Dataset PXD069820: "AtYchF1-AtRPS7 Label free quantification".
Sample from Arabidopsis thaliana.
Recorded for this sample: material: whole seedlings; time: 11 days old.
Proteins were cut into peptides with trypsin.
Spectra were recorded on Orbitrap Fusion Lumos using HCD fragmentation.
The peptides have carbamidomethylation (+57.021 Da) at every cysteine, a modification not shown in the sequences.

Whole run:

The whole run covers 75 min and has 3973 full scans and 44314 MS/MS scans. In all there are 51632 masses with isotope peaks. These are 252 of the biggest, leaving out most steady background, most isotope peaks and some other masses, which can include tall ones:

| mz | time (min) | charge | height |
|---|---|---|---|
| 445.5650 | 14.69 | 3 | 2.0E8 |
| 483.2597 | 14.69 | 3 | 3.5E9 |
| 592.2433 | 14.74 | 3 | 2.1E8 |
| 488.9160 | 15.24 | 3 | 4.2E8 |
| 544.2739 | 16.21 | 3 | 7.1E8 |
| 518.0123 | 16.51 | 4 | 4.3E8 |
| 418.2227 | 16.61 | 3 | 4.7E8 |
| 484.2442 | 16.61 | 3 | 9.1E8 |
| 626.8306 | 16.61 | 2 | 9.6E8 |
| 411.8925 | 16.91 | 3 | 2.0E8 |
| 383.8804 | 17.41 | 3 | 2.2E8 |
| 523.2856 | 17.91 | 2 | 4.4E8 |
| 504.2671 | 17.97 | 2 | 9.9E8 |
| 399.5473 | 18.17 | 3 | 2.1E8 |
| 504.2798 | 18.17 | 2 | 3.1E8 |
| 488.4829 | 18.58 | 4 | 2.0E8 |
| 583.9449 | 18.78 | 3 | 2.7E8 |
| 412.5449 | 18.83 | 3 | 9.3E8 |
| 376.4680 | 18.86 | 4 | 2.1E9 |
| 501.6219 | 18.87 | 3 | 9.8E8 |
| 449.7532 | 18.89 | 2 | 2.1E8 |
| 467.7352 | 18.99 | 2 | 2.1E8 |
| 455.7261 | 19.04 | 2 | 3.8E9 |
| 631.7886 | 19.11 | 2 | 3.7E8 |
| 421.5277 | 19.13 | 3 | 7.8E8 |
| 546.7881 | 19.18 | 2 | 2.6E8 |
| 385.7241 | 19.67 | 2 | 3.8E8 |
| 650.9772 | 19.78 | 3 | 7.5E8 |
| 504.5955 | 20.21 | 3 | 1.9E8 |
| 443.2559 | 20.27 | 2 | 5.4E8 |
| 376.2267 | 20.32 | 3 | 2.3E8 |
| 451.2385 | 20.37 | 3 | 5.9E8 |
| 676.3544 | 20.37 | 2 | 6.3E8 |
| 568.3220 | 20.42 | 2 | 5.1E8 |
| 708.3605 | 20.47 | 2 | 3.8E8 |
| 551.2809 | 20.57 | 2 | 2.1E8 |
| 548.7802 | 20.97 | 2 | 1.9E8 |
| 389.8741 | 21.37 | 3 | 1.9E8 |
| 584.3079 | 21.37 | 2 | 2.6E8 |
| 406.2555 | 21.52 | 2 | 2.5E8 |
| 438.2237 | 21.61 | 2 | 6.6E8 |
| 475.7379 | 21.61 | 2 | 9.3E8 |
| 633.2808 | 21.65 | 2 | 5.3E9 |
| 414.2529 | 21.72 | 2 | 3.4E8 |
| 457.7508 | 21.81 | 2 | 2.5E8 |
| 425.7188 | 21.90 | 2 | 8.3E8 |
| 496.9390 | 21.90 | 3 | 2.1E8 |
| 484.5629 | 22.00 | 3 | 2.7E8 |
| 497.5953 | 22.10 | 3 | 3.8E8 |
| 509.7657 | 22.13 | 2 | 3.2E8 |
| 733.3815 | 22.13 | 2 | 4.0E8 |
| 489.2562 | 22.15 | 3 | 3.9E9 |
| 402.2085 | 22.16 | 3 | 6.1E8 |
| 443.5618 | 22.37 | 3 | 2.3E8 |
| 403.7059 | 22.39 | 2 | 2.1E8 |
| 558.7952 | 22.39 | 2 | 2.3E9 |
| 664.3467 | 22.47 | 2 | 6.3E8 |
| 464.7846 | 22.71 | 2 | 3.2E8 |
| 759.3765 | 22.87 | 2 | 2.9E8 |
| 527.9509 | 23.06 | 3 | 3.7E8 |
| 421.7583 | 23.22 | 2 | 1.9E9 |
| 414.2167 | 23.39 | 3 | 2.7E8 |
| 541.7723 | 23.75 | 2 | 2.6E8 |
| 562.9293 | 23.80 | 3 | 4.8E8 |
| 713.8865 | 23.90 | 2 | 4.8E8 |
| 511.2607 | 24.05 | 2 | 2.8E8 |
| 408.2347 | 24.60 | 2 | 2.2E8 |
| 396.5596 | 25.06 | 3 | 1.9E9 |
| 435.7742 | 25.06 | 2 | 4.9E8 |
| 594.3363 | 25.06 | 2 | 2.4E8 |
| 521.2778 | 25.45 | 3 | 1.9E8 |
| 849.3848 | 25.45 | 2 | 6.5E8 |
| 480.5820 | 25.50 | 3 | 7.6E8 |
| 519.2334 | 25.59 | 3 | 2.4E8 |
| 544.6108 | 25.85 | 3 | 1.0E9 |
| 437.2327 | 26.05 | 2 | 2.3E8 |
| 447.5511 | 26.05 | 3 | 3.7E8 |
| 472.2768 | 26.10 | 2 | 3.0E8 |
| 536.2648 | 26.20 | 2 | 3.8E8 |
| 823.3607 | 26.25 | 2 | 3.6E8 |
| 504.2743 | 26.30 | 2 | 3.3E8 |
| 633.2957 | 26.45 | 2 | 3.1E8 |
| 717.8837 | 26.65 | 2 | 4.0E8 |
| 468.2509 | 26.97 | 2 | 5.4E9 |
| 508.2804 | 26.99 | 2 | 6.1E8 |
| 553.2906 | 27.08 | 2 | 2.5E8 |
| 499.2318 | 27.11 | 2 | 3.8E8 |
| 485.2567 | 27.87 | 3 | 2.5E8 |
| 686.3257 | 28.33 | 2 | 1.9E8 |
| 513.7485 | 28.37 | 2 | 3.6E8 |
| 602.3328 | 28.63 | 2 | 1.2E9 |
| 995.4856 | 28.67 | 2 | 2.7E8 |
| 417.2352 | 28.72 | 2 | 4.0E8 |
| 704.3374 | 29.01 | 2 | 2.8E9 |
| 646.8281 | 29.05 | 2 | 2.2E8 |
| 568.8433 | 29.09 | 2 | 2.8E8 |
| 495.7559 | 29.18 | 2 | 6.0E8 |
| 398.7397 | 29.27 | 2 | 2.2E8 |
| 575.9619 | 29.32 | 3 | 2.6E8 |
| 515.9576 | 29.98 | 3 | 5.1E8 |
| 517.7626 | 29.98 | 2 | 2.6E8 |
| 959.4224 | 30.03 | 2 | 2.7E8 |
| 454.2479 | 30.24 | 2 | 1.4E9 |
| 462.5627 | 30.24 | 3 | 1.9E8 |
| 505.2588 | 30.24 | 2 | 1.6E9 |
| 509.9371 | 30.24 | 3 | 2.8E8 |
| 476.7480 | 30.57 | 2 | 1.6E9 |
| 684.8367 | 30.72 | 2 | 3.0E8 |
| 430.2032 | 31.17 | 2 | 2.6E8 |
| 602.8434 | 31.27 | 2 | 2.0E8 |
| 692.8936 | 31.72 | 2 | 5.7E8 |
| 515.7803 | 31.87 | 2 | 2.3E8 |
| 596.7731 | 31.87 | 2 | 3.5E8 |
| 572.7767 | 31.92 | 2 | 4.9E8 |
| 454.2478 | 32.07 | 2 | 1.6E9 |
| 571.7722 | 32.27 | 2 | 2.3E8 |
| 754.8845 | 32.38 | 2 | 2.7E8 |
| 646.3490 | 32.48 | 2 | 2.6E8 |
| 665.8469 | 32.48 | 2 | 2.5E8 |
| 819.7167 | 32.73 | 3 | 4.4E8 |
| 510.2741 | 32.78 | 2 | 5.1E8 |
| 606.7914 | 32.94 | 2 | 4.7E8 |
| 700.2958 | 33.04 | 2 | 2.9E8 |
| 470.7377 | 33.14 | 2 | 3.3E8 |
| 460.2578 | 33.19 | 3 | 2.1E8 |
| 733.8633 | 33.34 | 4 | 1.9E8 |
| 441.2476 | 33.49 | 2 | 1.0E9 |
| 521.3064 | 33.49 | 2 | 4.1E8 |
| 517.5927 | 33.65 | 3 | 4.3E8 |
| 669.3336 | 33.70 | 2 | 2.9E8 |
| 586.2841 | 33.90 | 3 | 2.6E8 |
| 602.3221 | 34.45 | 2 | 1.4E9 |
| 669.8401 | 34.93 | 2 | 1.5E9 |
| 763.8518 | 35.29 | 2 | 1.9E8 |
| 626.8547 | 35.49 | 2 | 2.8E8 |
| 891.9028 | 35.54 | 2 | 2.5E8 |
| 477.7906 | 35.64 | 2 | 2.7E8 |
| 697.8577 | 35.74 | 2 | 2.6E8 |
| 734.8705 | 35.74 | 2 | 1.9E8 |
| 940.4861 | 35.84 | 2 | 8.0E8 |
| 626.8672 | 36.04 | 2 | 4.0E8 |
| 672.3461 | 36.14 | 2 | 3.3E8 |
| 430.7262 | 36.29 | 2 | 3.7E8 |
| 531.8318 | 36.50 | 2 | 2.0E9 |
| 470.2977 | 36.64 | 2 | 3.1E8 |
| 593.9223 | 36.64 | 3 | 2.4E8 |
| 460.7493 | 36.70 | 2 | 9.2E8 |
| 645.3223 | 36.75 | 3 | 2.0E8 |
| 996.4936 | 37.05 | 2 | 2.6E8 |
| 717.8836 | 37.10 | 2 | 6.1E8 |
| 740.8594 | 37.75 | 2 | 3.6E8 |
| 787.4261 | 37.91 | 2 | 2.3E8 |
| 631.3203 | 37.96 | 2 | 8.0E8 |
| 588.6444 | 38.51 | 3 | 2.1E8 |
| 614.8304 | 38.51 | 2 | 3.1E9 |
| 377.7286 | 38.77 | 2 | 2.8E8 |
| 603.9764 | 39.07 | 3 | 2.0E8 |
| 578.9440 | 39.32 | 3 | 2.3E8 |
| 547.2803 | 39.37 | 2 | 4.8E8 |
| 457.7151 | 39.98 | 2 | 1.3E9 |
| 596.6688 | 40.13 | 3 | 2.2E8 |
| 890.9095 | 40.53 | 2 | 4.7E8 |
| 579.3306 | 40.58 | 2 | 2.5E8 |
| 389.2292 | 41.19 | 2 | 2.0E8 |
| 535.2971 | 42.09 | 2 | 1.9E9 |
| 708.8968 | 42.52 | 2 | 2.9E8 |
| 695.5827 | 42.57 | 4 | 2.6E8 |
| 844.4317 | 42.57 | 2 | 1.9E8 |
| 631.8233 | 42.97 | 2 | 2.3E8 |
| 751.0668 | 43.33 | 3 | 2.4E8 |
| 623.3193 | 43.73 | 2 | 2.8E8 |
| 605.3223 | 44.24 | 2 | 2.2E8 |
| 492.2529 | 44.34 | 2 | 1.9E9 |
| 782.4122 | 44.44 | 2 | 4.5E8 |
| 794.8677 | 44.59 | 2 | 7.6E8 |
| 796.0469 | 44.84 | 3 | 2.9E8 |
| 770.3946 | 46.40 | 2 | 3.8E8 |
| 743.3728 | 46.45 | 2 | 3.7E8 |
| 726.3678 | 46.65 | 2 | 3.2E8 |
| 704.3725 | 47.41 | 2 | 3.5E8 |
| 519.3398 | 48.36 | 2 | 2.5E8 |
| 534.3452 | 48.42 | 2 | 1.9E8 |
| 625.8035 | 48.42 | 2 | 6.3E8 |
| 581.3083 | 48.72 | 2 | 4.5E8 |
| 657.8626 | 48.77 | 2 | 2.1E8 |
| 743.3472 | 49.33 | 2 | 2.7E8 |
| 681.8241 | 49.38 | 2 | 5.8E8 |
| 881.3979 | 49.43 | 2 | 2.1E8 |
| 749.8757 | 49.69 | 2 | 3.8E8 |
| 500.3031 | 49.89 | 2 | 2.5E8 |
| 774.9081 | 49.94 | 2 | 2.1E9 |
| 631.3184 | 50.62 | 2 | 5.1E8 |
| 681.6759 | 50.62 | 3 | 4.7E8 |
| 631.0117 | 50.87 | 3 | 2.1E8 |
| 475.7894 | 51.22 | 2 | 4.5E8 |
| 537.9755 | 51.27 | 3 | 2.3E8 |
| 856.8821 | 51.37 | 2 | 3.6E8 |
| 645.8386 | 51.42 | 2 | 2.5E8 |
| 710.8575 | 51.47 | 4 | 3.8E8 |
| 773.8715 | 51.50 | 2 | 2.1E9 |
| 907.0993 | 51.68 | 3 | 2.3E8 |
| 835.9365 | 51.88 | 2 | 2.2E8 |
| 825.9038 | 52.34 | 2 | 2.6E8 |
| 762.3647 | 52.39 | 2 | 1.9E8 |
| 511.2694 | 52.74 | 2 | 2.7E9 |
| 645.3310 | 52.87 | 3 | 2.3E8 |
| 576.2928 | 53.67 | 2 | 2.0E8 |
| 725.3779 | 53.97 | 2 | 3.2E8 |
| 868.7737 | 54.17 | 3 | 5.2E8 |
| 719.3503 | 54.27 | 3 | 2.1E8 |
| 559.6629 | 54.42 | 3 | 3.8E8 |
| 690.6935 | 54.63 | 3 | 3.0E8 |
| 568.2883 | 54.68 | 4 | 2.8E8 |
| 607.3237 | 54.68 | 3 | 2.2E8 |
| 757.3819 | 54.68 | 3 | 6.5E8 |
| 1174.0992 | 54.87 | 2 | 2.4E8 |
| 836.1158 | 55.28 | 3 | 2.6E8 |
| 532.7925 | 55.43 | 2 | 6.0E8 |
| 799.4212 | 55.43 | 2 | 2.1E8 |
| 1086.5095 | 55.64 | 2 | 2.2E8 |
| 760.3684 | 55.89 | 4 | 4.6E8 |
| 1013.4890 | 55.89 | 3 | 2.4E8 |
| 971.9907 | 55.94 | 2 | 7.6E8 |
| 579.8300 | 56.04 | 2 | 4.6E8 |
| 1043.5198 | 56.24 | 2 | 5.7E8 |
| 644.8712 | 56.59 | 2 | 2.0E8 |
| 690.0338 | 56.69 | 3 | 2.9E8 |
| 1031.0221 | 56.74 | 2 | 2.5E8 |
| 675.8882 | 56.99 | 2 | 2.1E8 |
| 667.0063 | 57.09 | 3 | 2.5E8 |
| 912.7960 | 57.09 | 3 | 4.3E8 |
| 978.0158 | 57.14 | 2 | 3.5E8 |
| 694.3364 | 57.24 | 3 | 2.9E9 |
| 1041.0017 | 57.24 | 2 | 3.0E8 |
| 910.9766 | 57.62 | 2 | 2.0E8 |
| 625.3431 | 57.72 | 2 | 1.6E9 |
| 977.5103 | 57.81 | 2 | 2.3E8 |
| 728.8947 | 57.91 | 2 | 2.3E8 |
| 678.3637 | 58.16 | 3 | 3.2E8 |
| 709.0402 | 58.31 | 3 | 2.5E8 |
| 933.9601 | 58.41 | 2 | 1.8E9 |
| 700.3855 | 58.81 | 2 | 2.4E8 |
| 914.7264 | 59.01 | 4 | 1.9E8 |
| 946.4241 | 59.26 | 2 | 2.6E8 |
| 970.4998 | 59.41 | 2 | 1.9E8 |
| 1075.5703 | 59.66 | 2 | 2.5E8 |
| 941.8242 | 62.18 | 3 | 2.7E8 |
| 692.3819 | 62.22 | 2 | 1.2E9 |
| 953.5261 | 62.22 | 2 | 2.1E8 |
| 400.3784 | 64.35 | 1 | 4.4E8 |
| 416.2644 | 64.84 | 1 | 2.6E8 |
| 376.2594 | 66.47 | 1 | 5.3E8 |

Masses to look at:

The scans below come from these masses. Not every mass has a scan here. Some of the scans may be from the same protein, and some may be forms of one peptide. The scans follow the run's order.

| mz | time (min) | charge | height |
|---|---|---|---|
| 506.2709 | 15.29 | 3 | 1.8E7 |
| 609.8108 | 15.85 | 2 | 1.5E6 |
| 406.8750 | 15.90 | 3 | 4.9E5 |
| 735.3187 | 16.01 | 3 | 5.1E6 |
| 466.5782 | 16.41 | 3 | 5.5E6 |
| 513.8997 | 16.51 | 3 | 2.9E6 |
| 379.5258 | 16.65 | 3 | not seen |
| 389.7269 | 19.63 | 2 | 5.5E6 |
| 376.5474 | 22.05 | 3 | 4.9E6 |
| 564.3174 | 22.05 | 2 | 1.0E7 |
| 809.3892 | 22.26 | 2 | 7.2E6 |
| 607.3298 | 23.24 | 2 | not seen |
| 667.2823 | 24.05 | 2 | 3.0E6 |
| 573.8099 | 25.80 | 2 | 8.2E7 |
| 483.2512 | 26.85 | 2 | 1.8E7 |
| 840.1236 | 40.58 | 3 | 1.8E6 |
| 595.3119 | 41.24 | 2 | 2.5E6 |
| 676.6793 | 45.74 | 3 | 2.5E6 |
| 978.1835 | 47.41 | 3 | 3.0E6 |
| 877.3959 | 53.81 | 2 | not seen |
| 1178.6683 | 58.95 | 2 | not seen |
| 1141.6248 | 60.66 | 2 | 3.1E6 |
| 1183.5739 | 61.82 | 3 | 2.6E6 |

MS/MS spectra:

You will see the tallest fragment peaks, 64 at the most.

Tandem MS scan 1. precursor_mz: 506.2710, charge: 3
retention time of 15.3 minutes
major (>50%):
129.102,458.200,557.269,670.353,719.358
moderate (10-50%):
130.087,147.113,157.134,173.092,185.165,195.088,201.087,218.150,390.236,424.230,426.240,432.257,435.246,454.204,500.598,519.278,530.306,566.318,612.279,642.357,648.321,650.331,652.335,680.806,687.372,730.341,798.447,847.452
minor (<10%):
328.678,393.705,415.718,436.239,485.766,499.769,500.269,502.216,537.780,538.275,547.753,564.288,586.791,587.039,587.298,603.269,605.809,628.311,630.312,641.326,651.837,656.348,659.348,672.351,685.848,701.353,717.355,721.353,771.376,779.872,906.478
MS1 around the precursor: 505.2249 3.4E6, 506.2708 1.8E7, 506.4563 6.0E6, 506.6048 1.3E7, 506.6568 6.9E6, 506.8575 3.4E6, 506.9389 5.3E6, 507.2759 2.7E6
Ranking:
#1 RGEDVLKAEETAAK [99%]
Source protein: Uncharacterized protein At3g61260 (At3g61260, Q9M2D8)
Interpreted peaks:
147.113 y1
218.150 y2
390.236 y4
519.278 y5
648.321 y6
719.358 y7
847.452 y8
424.230 y8(2+)
530.306 y10(2+)
652.335 y12(2+)
458.200 b4
557.269 b5
670.353 b6
798.447 b7
435.246 b8(2+)
499.769 b9(2+)
564.288 b10(2+)
650.331 b12(2+)
685.848 b13(2+)
129.102 y1-H2O
130.087 y1-NH3
630.312 y6-H2O
701.353 y7-H2O
415.718 y8-NH3(2+)
426.240 b8-H2O(2+)
605.809 b11-H2O(2+)
641.326 b12-H2O(2+)
642.357 a6
500.269 parent-H2O(3+)
500.598 parent-NH3(3+)
173.092 int(TA)
201.087 int(AE)

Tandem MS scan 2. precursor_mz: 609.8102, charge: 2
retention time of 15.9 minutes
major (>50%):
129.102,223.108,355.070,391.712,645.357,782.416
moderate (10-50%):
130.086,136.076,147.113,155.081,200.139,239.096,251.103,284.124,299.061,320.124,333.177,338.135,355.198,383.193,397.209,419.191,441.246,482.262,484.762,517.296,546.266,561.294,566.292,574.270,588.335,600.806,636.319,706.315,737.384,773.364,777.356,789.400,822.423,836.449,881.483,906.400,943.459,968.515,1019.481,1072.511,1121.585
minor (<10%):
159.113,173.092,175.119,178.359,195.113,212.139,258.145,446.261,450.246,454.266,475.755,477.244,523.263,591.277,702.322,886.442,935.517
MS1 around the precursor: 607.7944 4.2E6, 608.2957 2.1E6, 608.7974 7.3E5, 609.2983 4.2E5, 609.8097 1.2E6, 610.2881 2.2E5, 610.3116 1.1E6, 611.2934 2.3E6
Ranking:
#1 AKIEAAMEEAR [90%]
Source protein: Signal recognition particle subunit SRP68 (At5g61970, A0A654GEA1)
Interpreted peaks:
175.119 y1
706.315 y6
777.356 y7
906.400 y8
1019.481 y9
200.139 b2
600.806 parent-H2O(2+)

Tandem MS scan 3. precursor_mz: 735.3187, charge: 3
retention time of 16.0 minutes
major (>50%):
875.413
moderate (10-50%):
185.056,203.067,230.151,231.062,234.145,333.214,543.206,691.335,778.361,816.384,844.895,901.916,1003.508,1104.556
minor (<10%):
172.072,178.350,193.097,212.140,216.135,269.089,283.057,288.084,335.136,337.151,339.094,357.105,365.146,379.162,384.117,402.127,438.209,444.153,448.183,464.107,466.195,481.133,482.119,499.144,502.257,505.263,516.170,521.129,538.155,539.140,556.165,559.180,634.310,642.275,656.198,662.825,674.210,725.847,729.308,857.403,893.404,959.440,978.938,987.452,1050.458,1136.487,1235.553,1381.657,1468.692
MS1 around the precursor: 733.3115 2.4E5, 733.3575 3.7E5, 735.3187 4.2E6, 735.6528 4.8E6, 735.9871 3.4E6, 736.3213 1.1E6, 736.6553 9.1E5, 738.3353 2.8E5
Ranking:
#1 DDGNNGYSGGYTKPSGEGDVSK [99%]
Source protein: RGG repeats nuclear RNA binding protein A (RGGA, O23523)
Interpreted peaks:
234.145 y2
333.214 y3
505.263 y5
634.310 y6
691.335 y7
778.361 y8
875.413 y9
438.209 y9(2+)
1003.508 y10
502.257 y10(2+)
1104.556 y11
662.825 y13(2+)
1381.657 y14
1468.692 y15
816.384 y16(2+)
844.895 y17(2+)
901.916 y18(2+)
987.452 y20(2+)
231.062 b2
288.084 b3
402.127 b4
516.170 b5
216.135 y2-H2O
857.403 y9-H2O
725.847 y15-H2O(2+)
893.404 y18-NH3(2+)
978.938 y20-NH3(2+)
384.117 b4-H2O
499.144 b5-NH3
556.165 b6-NH3
203.067 a2
172.072 int(GN)
212.140 int(TK-H2O)
230.151 int(TK)
335.136 int(NGY)
365.146 int(GYSG)
379.162 int(GGYT)
543.206 int(PSGEGD)

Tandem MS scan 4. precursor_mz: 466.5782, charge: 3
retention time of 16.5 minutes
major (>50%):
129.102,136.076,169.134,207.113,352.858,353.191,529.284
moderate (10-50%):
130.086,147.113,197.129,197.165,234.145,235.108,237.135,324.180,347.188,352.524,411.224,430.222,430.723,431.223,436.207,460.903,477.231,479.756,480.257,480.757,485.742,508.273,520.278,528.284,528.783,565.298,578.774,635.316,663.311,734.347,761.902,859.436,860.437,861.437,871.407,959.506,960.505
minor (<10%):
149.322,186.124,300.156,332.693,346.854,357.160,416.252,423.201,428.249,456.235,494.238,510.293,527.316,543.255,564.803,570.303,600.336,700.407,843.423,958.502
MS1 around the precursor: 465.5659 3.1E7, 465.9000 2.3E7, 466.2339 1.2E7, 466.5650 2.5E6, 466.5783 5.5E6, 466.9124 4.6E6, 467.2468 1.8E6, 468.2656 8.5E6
Ranking:
#1 KIADVHAWENSK [99%]
Source protein: Uncharacterized protein At3g61260 (At3g61260, Q9M2D8)
Interpreted peaks:
147.113 y1
234.145 y2
477.231 y4
663.311 y5
734.347 y6
871.407 y7
436.207 y7(2+)
485.742 y8(2+)
543.255 y9(2+)
578.774 y10(2+)
635.316 y11(2+)
428.249 b4
527.316 b5
332.693 b6(2+)
129.102 y1-H2O
130.086 y1-NH3
411.224 b4-NH3
510.293 b5-NH3
324.180 b6-NH3(2+)
460.903 parent-NH3(3+)
300.156 int(IAD)
423.201 int(ADVH)

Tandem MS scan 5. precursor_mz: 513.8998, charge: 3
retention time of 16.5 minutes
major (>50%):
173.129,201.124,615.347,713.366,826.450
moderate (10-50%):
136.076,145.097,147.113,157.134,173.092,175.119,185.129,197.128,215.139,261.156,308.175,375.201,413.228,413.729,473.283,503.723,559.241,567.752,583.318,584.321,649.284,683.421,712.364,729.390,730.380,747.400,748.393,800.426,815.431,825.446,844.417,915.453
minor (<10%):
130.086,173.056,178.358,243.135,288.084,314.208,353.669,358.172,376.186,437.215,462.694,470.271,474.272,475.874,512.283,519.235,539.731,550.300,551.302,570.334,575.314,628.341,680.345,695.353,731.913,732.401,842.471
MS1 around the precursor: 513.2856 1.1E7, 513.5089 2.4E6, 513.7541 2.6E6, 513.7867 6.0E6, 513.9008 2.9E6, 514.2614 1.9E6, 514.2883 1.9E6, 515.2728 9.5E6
Ranking:
#1 EIYQNADEDMRR [90%]
Source protein: Protein SGT1 homolog A (SGT1A, Q9SUR9)
Interpreted peaks:
175.119 y1
353.669 y5(2+)
503.723 y8(2+)
567.752 y9(2+)
649.284 y10(2+)
243.135 b2
559.241 y9-NH3(2+)
215.139 a2
136.076 imm(Y)
Further peaks fit a co-eluting peptide: SLIEAHVEK, 2+, precursor 513.29. Ions: y1 147.113, b2 201.124, b3 314.208, y4 512.283, y5 583.318, y6 712.364, y7 825.446

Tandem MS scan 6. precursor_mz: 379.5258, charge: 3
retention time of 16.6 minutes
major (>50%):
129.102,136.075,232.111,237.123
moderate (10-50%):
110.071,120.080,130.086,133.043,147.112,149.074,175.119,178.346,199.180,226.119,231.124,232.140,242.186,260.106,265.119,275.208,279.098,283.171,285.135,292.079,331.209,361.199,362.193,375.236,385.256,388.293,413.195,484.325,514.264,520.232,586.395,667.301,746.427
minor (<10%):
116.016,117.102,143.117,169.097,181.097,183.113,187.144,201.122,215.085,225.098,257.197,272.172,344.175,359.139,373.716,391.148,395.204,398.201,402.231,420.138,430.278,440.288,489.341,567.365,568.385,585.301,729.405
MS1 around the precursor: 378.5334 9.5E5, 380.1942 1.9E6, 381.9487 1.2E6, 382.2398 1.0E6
Ranking:
#1 MCVCPTLKK [99%]
Source protein: 2S seed storage protein 5 (SESA5, Q9FH31)
Interpreted peaks:
147.112 y1
275.208 y2
388.293 y3
489.341 y4
586.395 y5
746.427 y6
373.716 y6(2+)
292.079 b2
391.148 b3
129.102 y1-H2O
130.086 y1-NH3
257.197 y2-H2O
568.385 y5-H2O
729.405 y6-NH3
133.043 imm(C(cam))

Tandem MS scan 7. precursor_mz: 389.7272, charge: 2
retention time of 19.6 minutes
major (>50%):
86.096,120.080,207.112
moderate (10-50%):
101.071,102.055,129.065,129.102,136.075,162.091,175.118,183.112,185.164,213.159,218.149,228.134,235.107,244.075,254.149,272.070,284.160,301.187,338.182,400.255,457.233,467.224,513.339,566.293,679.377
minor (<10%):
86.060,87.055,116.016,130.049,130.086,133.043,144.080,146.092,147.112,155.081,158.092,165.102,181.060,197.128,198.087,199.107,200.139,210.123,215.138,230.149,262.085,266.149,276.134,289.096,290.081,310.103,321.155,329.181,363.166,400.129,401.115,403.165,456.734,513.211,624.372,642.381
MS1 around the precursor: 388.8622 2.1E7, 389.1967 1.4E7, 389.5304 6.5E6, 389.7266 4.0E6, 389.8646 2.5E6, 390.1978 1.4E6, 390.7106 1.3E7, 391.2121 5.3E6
Ranking:
#1 VINAYAK [40%]
Source protein: Regulator of chromosome condensation (RCC1) family protein (At3g02300, A0A1I9LR23), if the peptide is right
Interpreted peaks:
147.112 y1
218.149 y2
566.293 y5
679.377 y6
213.159 b2
129.102 y1-H2O
130.086 y1-NH3
200.139 y2-H2O
185.164 a2
86.096 imm(L/I)
87.055 imm(N)
136.075 imm(Y)

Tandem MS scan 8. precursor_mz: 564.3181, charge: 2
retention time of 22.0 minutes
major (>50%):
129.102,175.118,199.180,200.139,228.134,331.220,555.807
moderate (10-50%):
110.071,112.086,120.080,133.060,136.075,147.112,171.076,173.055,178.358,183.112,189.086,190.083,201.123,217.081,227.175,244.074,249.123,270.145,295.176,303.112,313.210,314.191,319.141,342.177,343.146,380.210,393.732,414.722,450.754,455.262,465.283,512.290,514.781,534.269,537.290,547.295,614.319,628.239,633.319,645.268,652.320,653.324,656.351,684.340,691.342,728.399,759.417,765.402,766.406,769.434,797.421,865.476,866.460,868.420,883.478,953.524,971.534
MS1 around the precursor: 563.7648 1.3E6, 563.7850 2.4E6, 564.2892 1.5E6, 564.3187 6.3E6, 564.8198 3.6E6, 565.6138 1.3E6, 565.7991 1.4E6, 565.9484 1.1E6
Ranking:
#1 NLNLNLDRR [99%]
Source protein: RNA-binding protein Y14 (Y14, F4I9J7)
Interpreted peaks:
175.118 y1
331.220 y2
393.732 y6(2+)
450.754 y7(2+)
228.134 b2
342.177 b3
455.262 b4
797.421 b7
953.524 b8
313.210 y2-H2O
314.191 y2-NH3
656.351 y5-NH3
769.434 y6-NH3
883.478 y7-NH3
200.139 a2
555.807 parent-NH3(2+)
112.086 imm(R-NH3)

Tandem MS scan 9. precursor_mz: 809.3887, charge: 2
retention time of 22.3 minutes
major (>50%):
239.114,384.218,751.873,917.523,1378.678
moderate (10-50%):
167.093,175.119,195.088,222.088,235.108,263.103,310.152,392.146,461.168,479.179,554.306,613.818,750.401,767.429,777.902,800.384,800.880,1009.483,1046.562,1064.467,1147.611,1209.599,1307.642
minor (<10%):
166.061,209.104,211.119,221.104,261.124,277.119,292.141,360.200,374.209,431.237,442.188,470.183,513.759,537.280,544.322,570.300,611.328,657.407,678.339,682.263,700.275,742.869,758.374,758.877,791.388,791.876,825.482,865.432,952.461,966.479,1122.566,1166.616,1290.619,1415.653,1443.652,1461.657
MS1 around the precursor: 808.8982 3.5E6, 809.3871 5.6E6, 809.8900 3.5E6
Ranking:
#1 DFESLGSDGRPGPQR [98%]
Source protein: RNA-binding protein Y14 (Y14, F4I9J7)
Interpreted peaks:
175.119 y1
554.306 y5
767.429 y7
384.218 y7(2+)
513.759 y10(2+)
570.300 y11(2+)
613.818 y12(2+)
678.339 y13(2+)
751.873 y14(2+)
263.103 b2
392.146 b3
479.179 b4
1064.467 b10
1443.652 b14
537.280 y5-NH3
750.401 y7-NH3
865.432 y8-NH3
952.461 y9-NH3
1009.483 y10-NH3
1122.566 y11-NH3
1209.599 y12-NH3
742.869 y14-H2O(2+)
461.168 b4-H2O
235.108 a2
1415.653 a14
800.384 parent-H2O(2+)
800.880 parent-NH3(2+)
277.119 int(FE)

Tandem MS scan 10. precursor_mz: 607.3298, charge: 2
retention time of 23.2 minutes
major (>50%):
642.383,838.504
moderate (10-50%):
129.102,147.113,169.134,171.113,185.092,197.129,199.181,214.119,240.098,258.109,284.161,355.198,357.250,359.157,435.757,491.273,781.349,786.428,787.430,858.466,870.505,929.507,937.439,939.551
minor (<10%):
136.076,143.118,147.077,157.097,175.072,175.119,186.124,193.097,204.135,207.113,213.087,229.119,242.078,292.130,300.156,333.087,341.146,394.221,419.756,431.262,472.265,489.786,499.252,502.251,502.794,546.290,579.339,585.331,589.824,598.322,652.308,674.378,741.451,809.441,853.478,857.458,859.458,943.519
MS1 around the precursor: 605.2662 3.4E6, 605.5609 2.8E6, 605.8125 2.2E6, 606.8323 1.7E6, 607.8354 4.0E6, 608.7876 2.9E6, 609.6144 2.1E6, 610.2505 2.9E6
Ranking:
#1 GYALIEYEKK [60%]
#2 IDM[Oxidation]PPLSSLPK [15%]
The fragments do not clearly separate these candidates.
Source protein: RNA-binding protein Y14 (Y14, F4I9J7), if the peptide is right
Interpreted peaks for the leading candidate:
147.113 y1
809.441 y6
292.130 b3
129.102 y1-H2O
193.097 a2
598.322 parent-H2O(2+)
136.076 imm(Y)
Further peaks fit a co-eluting peptide: SSTTPVPSTPLK, 2+, precursor 607.84. Ions: b2 175.072, y3 357.250, y6 642.383, y7 741.451, y8 838.504, y9 939.551

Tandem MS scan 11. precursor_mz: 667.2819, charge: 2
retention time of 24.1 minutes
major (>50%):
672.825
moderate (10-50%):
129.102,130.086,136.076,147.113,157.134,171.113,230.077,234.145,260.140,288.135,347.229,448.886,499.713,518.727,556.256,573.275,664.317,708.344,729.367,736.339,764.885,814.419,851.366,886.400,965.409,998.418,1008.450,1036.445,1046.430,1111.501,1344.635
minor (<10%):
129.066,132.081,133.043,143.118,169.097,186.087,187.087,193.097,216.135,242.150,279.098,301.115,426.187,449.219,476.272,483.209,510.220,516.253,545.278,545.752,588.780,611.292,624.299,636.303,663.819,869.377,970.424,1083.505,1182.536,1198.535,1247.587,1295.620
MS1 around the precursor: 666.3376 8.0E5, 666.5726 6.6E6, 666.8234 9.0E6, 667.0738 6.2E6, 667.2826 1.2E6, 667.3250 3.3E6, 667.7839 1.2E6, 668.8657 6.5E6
Ranking:
#1 TWCSYCTEVK [98%]
Source protein: hypothetical protein (AT9943_LOCUS16979, A0A7G2F1J5)
Interpreted peaks:
147.113 y1
476.272 y4
636.303 y5
886.400 y7
1046.430 y8
288.135 b2
129.102 y1-H2O
130.086 y1-NH3
869.377 y7-NH3
260.140 a2
133.043 imm(C(cam))
136.076 imm(Y)
Further peaks fit a co-eluting peptide: GRGGSTGYDNAVALPAGGRGDEEELSK, 4+, precursor 666.57. Ions: y2 234.145, y3 347.229, b6 516.253, b7 573.275, b8 736.339, b9 851.366, b10 965.409, b11 1036.445, y12 1247.587, y13 1344.635

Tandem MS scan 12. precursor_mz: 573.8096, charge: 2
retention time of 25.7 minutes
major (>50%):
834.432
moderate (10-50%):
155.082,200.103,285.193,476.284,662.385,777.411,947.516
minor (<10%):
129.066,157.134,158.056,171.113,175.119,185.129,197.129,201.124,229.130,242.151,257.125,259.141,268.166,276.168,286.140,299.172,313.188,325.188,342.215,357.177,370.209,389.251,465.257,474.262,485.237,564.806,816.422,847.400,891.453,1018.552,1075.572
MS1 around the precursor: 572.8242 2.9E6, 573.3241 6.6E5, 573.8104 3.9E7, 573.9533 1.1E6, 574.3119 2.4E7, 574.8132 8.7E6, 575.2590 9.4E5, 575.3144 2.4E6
Ranking:
#1 AGALGDSVSITR [99%]
Source protein: Large ribosomal subunit protein eL22y (RPL22C, Q9FE58)
Interpreted peaks:
175.119 y1
276.168 y2
389.251 y3
476.284 y4
662.385 y6
777.411 y7
834.432 y8
947.516 y9
474.262 y9(2+)
1018.552 y10
1075.572 y11
129.066 b2
200.103 b3
313.188 b4
370.209 b5
485.237 b6
259.141 y2-NH3
816.422 y8-H2O
465.257 y9-H2O(2+)
285.193 a4
342.215 a5
564.806 parent-H2O(2+)
157.134 int(AL-CO)
171.113 int(LG)
185.129 int(AL)
201.124 int(SI)
242.151 int(GAL)
286.140 int(LGD)
299.172 int(GALG)
357.177 int(ALGD)

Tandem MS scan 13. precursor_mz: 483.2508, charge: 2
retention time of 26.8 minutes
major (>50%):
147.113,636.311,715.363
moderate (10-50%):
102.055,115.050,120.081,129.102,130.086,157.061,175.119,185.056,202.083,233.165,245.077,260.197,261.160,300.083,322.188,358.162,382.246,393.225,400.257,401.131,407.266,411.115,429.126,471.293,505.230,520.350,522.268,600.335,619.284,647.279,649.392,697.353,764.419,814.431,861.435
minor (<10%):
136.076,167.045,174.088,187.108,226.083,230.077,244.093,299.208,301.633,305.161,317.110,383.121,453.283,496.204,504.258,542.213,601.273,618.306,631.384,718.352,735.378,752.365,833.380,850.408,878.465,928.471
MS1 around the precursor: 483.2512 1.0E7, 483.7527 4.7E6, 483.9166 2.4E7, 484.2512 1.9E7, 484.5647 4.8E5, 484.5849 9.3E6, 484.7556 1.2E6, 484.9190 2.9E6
Ranking:
#1 SNDEIFIK [99%]
Source protein: RGG repeats nuclear RNA binding protein A (RGGA, O23523)
Interpreted peaks:
147.113 y1
260.197 y2
407.266 y3
520.350 y4
649.392 y5
764.419 y6
878.465 y7
202.083 b2
317.110 b3
129.102 y1-H2O
130.086 y1-NH3
631.384 y5-H2O
861.435 y7-NH3
185.056 b2-NH3
300.083 b3-NH3
429.126 b4-NH3
542.213 b5-NH3
174.088 a2
358.162 int(DEI)
505.230 int(DEIF)
102.055 imm(E)
120.081 imm(F)
Further peaks fit a co-eluting peptide: KGLTAEDVNEAFR, 3+, precursor 483.92. Ions: y1 175.119, b3 299.208, y2 322.188, y3 393.225, b4 400.257, b5 471.293, y4 522.268, b6 600.335, y5 636.311, b7 715.363, y6 735.378, b8 814.431, y7 850.408, b9 928.471

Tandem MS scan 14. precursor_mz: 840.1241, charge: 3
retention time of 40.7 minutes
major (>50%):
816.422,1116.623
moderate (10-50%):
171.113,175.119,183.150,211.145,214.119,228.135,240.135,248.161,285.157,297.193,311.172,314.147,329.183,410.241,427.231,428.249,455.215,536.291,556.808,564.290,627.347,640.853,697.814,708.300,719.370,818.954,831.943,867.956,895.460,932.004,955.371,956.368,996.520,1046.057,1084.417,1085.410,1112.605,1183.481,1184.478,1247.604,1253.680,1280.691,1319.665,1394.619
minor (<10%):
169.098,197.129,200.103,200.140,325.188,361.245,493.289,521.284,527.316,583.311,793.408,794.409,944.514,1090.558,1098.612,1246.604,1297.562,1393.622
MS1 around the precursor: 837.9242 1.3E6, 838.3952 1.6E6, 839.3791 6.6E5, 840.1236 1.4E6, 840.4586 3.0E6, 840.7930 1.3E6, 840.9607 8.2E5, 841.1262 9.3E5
Ranking:
#1 [Carbamyl]-ALTVVEKPVEEPAPAKPASASLDR [85%]
Source protein: Uncharacterized protein At3g61260 (At3g61260, Q9M2D8)
Interpreted peaks:
175.119 y1
719.370 y7
816.422 y8
944.514 y9
1112.605 y11
556.808 y11(2+)
1280.691 y13
640.853 y13(2+)
867.956 y17(2+)
932.004 y18(2+)
996.520 y19(2+)
1046.057 y20(2+)
228.135 b2
329.183 b3
428.249 b4
527.316 b5
311.172 b3-H2O
410.241 b4-H2O
200.140 a2
240.135 int(APA)
297.193 int(PAK)
455.215 int(PVEE)

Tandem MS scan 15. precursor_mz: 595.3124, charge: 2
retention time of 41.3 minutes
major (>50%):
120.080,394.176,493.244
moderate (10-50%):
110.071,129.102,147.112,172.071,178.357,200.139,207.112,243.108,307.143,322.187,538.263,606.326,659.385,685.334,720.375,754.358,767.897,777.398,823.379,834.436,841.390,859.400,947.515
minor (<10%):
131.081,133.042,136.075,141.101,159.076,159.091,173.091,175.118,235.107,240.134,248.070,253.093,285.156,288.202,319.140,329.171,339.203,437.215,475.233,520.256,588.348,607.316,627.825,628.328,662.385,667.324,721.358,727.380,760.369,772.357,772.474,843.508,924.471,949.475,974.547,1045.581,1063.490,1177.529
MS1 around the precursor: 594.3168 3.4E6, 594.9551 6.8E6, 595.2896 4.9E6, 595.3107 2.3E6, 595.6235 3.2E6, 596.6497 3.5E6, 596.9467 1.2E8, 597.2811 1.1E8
Relative to scan 12, the neutral mass is about 43.01 Da heavier. Recurring here: that scan's y1, y6, y7, y8 and y9. Moved by the same mass: that scan's b2 to 172.071, b3 to 243.108.
Ranking:
#1 [Carbamyl]-AGALGDSVSITR [80%]
Source protein: Large ribosomal subunit protein eL22y (RPL22C, Q9FE58), if the peptide is right
Interpreted peaks:
175.118 y1
662.385 y6
777.398 y7
834.436 y8
947.515 y9
172.071 b2
243.108 b3

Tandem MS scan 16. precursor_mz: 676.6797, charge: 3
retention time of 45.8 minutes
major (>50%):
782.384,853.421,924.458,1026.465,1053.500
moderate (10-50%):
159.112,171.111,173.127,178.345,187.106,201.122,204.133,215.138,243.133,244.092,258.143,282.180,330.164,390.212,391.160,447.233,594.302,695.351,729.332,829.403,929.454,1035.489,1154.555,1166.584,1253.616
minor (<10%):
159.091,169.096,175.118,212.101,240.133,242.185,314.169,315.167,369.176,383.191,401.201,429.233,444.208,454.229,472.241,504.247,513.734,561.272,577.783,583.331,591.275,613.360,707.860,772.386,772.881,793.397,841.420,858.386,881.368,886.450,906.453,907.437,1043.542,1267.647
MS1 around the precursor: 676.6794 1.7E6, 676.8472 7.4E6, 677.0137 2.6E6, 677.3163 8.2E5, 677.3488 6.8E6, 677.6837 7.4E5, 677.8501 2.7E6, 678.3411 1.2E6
Ranking:
#1 AVSINEFLKPAEGGNYYR [99%]
Source protein: RGG repeats nuclear RNA binding protein A (RGGA, O23523)
Interpreted peaks:
175.118 y1
729.332 y6
858.386 y7
1026.465 y9
513.734 y9(2+)
1154.555 y10
577.783 y10(2+)
1267.647 y11
707.860 y12(2+)
772.386 y13(2+)
829.403 y14(2+)
929.454 y16(2+)
171.111 b2
258.143 b3
240.133 b3-H2O
244.092 int(EGG)
315.167 int(SIN)
391.160 int(NEF)
444.208 int(SINE)
504.247 int(INEF)
772.881 y13(2+)+i
Further peaks fit a co-eluting peptide: VSIEAASTFGWGK, 2+, precursor 676.85. Ions: b2 187.106, y2 204.133, y3 390.212, b4 429.233, y4 447.233, y5 594.302, y6 695.351, y7 782.384, y8 853.421, b9 906.453, y9 924.458, y10 1053.500, y11 1166.584, y12 1253.616

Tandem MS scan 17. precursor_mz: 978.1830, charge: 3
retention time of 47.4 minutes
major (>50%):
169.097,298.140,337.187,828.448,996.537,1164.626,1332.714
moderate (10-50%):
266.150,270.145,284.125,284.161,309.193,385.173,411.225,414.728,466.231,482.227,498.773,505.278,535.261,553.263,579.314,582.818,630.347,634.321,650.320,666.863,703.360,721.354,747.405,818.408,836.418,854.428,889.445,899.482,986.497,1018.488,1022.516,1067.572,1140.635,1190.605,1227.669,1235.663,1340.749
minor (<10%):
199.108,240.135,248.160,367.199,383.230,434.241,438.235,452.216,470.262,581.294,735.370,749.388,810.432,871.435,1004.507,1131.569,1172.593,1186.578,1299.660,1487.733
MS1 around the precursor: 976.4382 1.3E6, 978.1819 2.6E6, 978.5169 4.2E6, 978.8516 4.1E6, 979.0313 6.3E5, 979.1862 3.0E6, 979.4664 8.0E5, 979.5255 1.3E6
Ranking:
#1 VTTPAPADTPAPAPAEIPAPAPAPTPADVTK [90%]
Source protein: Uncharacterized protein At3g61260 (At3g61260, Q9M2D8)
Interpreted peaks:
248.160 y2
630.347 y6
828.448 y8
414.728 y8(2+)
899.482 y9
996.537 y10
498.773 y10(2+)
1067.572 y11
1164.626 y12
582.818 y12(2+)
1235.663 y13
1332.714 y14
666.863 y14(2+)
470.262 b5
854.428 b9
1022.516 b11
1190.605 b13
1487.733 b16
810.432 y8-H2O
284.161 b3-H2O
735.370 b8-H2O
836.418 b9-H2O
1004.507 b11-H2O
1172.593 b13-H2O
169.097 int(PA)
199.108 int(TP)
240.135 int(APA)
266.150 int(PAP)
270.145 int(TPA)
284.125 int(PAD)
298.140 int(PAE)
337.187 int(PAPA)
367.199 int(TPAP)
385.173 int(PADT)
411.225 int(PAEI)
434.241 int(PAPAP)
452.216 int(PAPAD)
466.231 int(PAPAE)
482.227 int(PADTP)
505.278 int(PAPAPA)
553.263 int(PAPADT)
579.314 int(PAPAEI)
581.294 int(PTPADV)

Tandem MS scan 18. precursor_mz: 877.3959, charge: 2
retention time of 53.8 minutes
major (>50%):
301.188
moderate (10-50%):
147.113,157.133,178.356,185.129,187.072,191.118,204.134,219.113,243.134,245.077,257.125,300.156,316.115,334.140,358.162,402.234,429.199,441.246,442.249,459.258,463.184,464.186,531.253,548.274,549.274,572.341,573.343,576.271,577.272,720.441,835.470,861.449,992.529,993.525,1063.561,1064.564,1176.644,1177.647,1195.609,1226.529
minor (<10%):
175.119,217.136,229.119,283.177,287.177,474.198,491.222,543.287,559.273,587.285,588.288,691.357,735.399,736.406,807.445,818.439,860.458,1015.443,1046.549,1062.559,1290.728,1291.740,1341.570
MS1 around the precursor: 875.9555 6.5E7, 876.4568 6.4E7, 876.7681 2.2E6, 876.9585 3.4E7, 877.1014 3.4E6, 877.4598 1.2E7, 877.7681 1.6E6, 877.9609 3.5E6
Ranking:
#1 AIDLDPNCAEFFADR [90%]
Source protein: Protein SGT1 homolog A (SGT1A, Q9SUR9)
Interpreted peaks:
175.119 y1
1015.443 y8
1226.529 y10
1341.570 y11
185.129 b2
300.156 b3
491.222 y4-NH3
157.133 a2

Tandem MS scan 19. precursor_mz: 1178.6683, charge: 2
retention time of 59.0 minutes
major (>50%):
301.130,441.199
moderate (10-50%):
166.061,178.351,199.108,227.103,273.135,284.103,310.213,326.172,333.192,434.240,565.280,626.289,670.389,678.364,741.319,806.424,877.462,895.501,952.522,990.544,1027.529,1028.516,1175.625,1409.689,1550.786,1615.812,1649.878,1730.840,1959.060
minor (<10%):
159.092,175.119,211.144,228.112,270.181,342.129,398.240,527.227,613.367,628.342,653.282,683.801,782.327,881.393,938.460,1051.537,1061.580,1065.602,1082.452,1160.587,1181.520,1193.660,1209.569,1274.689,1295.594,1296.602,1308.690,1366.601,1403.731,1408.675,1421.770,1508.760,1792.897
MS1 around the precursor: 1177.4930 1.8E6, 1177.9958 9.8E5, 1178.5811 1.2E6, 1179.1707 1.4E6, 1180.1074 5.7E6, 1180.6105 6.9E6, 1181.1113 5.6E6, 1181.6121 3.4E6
Ranking:
#1 LGVQPLVVELDQLGPQGPQLQK [99%]
Source protein: hypothetical protein (AT9943_LOCUS16979, A0A7G2F1J5)
Interpreted peaks:
613.367 y5
670.389 y6
895.501 y8
952.522 y9
1065.602 y10
1193.660 y11
1308.690 y12
1421.770 y13
1649.878 y15
270.181 b3
398.240 b4
1274.689 b12-NH3

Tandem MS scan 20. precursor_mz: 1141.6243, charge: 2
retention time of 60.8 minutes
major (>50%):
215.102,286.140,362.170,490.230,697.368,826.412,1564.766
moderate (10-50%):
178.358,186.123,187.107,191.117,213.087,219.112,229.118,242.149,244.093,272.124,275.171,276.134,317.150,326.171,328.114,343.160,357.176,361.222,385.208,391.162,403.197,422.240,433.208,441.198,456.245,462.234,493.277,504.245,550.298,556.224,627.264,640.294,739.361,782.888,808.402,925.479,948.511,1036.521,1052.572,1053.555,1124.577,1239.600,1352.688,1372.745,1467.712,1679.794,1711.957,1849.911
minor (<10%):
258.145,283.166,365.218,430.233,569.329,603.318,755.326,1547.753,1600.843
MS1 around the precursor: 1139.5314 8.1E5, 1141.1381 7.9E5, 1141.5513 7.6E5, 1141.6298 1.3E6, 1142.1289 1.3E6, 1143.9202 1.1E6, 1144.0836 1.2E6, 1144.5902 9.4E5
Ranking:
#1 AIGVDLLNNPDLVANDAVIAFK [90%]
Source protein: Basic endochitinase B (CHI-B, P19171)
Interpreted peaks:
365.218 y3
948.511 y9
1372.745 y13
1600.843 y15
242.149 b3
456.245 b5
569.329 b6
Further peaks fit a co-eluting peptide: DVFAGIDPDLDAQVEFGAFQK, 2+, precursor 1141.55. Ions: b2 215.102, y2 275.171, b3 362.170, y3 422.240, b4 433.208, b5 490.230, y4 493.277, y5 550.298, y6 697.368, y7 826.412, y8 925.479, y10 1124.577, y11 1239.600, y12 1352.688, y13 1467.712, y14 1564.766, y15 1679.794

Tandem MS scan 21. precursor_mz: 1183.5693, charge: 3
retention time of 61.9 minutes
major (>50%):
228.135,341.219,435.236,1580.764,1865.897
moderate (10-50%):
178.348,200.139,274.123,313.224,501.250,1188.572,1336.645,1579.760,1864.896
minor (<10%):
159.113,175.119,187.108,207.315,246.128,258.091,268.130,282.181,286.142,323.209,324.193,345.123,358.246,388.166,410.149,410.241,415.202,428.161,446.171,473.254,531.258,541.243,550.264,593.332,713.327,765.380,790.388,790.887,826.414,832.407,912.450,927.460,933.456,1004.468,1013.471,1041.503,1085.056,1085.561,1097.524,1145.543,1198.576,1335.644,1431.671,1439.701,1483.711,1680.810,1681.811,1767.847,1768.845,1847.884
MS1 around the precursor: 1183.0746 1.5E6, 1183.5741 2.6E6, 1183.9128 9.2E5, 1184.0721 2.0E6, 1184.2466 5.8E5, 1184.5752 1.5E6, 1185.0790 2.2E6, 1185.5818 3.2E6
Ranking:
#1 SVEGWIILVSGVHEETQEEDITNAFGDFGEIK [60%]
Source protein: RNA-binding protein Y14 (Y14, F4I9J7), if the peptide is right
Interpreted peaks:
593.332 y5
765.380 y7
912.450 y8
1097.524 y10
1198.576 y11
1681.811 y30(2+)
187.108 b2
1579.760 y28-H2O(2+)
541.243 b5-H2O
159.113 a2
268.130 int(VEG-H2O)
286.142 int(VEG)
Further peaks fit a co-eluting peptide: NLLCPSTPFFFNTLYDPYR, 2+, precursor 1183.07. Ions: y1 175.119, b2 228.135, b3 341.219, y3 435.236, b4 501.250, y4 550.264, y5 713.327, y6 826.414, y7 927.460, y8 1041.503, y9 1188.572, y10 1335.644, y13 1680.810, y14 1767.847, y15 1864.896

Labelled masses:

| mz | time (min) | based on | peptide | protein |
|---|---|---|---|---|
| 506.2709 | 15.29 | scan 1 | RGEDVLKAEETAAK | At3g61260 |
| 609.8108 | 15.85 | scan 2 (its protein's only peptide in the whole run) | AKIEAAMEEAR | Signal recognition particle subunit SRP68 (A0A654GEA1) (rests on one peptide) |
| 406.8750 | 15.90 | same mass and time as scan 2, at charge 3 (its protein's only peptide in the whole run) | AKIEAAMEEAR | Signal recognition particle subunit SRP68 (A0A654GEA1) (rests on one peptide) |
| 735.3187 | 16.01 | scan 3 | DDGNNGYSGGYTKPSGEGDVSK | RGGA |
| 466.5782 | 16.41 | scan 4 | KIADVHAWENSK | At3g61260 |
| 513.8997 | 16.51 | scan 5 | EIYQNADEDMRR | SGT1A |
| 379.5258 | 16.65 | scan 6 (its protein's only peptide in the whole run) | MCVCPTLKK | SESA5 (rests on one peptide) |
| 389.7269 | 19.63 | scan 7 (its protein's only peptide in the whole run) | VINAYAK (only a guess) | Regulator of chromosome condensation (RCC1) family protein (A0A1I9LR23), if the peptide is right (rests on one peptide) |
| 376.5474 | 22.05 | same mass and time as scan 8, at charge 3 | NLNLNLDRR | Y14 |
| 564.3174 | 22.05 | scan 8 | NLNLNLDRR | Y14 |
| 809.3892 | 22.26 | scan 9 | DFESLGSDGRPGPQR | Y14 |
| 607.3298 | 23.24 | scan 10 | GYALIEYEKK (uncertain) | Y14, if the peptide is right |
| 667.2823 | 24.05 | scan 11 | TWCSYCTEVK | hypothetical protein (A0A7G2F1J5) |
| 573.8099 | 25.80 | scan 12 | AGALGDSVSITR | RPL22C |
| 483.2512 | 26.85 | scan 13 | SNDEIFIK | RGGA |
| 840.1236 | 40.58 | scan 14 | [Carbamyl]-ALTVVEKPVEEPAPAKPASASLDR | At3g61260 |
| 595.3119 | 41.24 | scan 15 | [Carbamyl]-AGALGDSVSITR (uncertain) | RPL22C, if the peptide is right |
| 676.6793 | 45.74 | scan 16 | AVSINEFLKPAEGGNYYR | RGGA |
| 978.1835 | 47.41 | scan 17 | VTTPAPADTPAPAPAEIPAPAPAPTPADVTK | At3g61260 |
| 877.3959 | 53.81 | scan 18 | AIDLDPNCAEFFADR | SGT1A |
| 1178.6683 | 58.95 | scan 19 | LGVQPLVVELDQLGPQGPQLQK | hypothetical protein (A0A7G2F1J5) |
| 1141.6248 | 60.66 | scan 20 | AIGVDLLNNPDLVANDAVIAFK | CHI-B |
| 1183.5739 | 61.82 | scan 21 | SVEGWIILVSGVHEETQEEDITNAFGDFGEIK (uncertain) | Y14, if the peptide is right |

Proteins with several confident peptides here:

- Scans 1, 4, 14 and 17: 4 peptides of Uncharacterized protein At3g61260 (At3g61260, Q9M2D8). These scans cover residues 17-47, 68-91, 125-136 and 184-197 of its 212 residues.
- Scans 3, 13 and 16: 3 peptides of RGG repeats nuclear RNA binding protein A (RGGA, O23523). These scans cover residues 85-106, 268-275 and 294-311 of its 355 residues.
- Scans 5 and 18: 2 peptides of Protein SGT1 homolog A (SGT1A, Q9SUR9). These scans cover residues 28-42 and 298-309 of its 350 residues.
- Scans 8 and 9: 2 peptides of RNA-binding protein Y14 (Y14, F4I9J7). These scans cover residues 76-90 and 123-131 of its 202 residues. Scans 10 and 21 may belong here too.
- Scans 11 and 19: 2 peptides of hypothetical protein (AT9943_LOCUS16979, A0A7G2F1J5). These scans cover residues 88-97 and 103-124 of its 509 residues.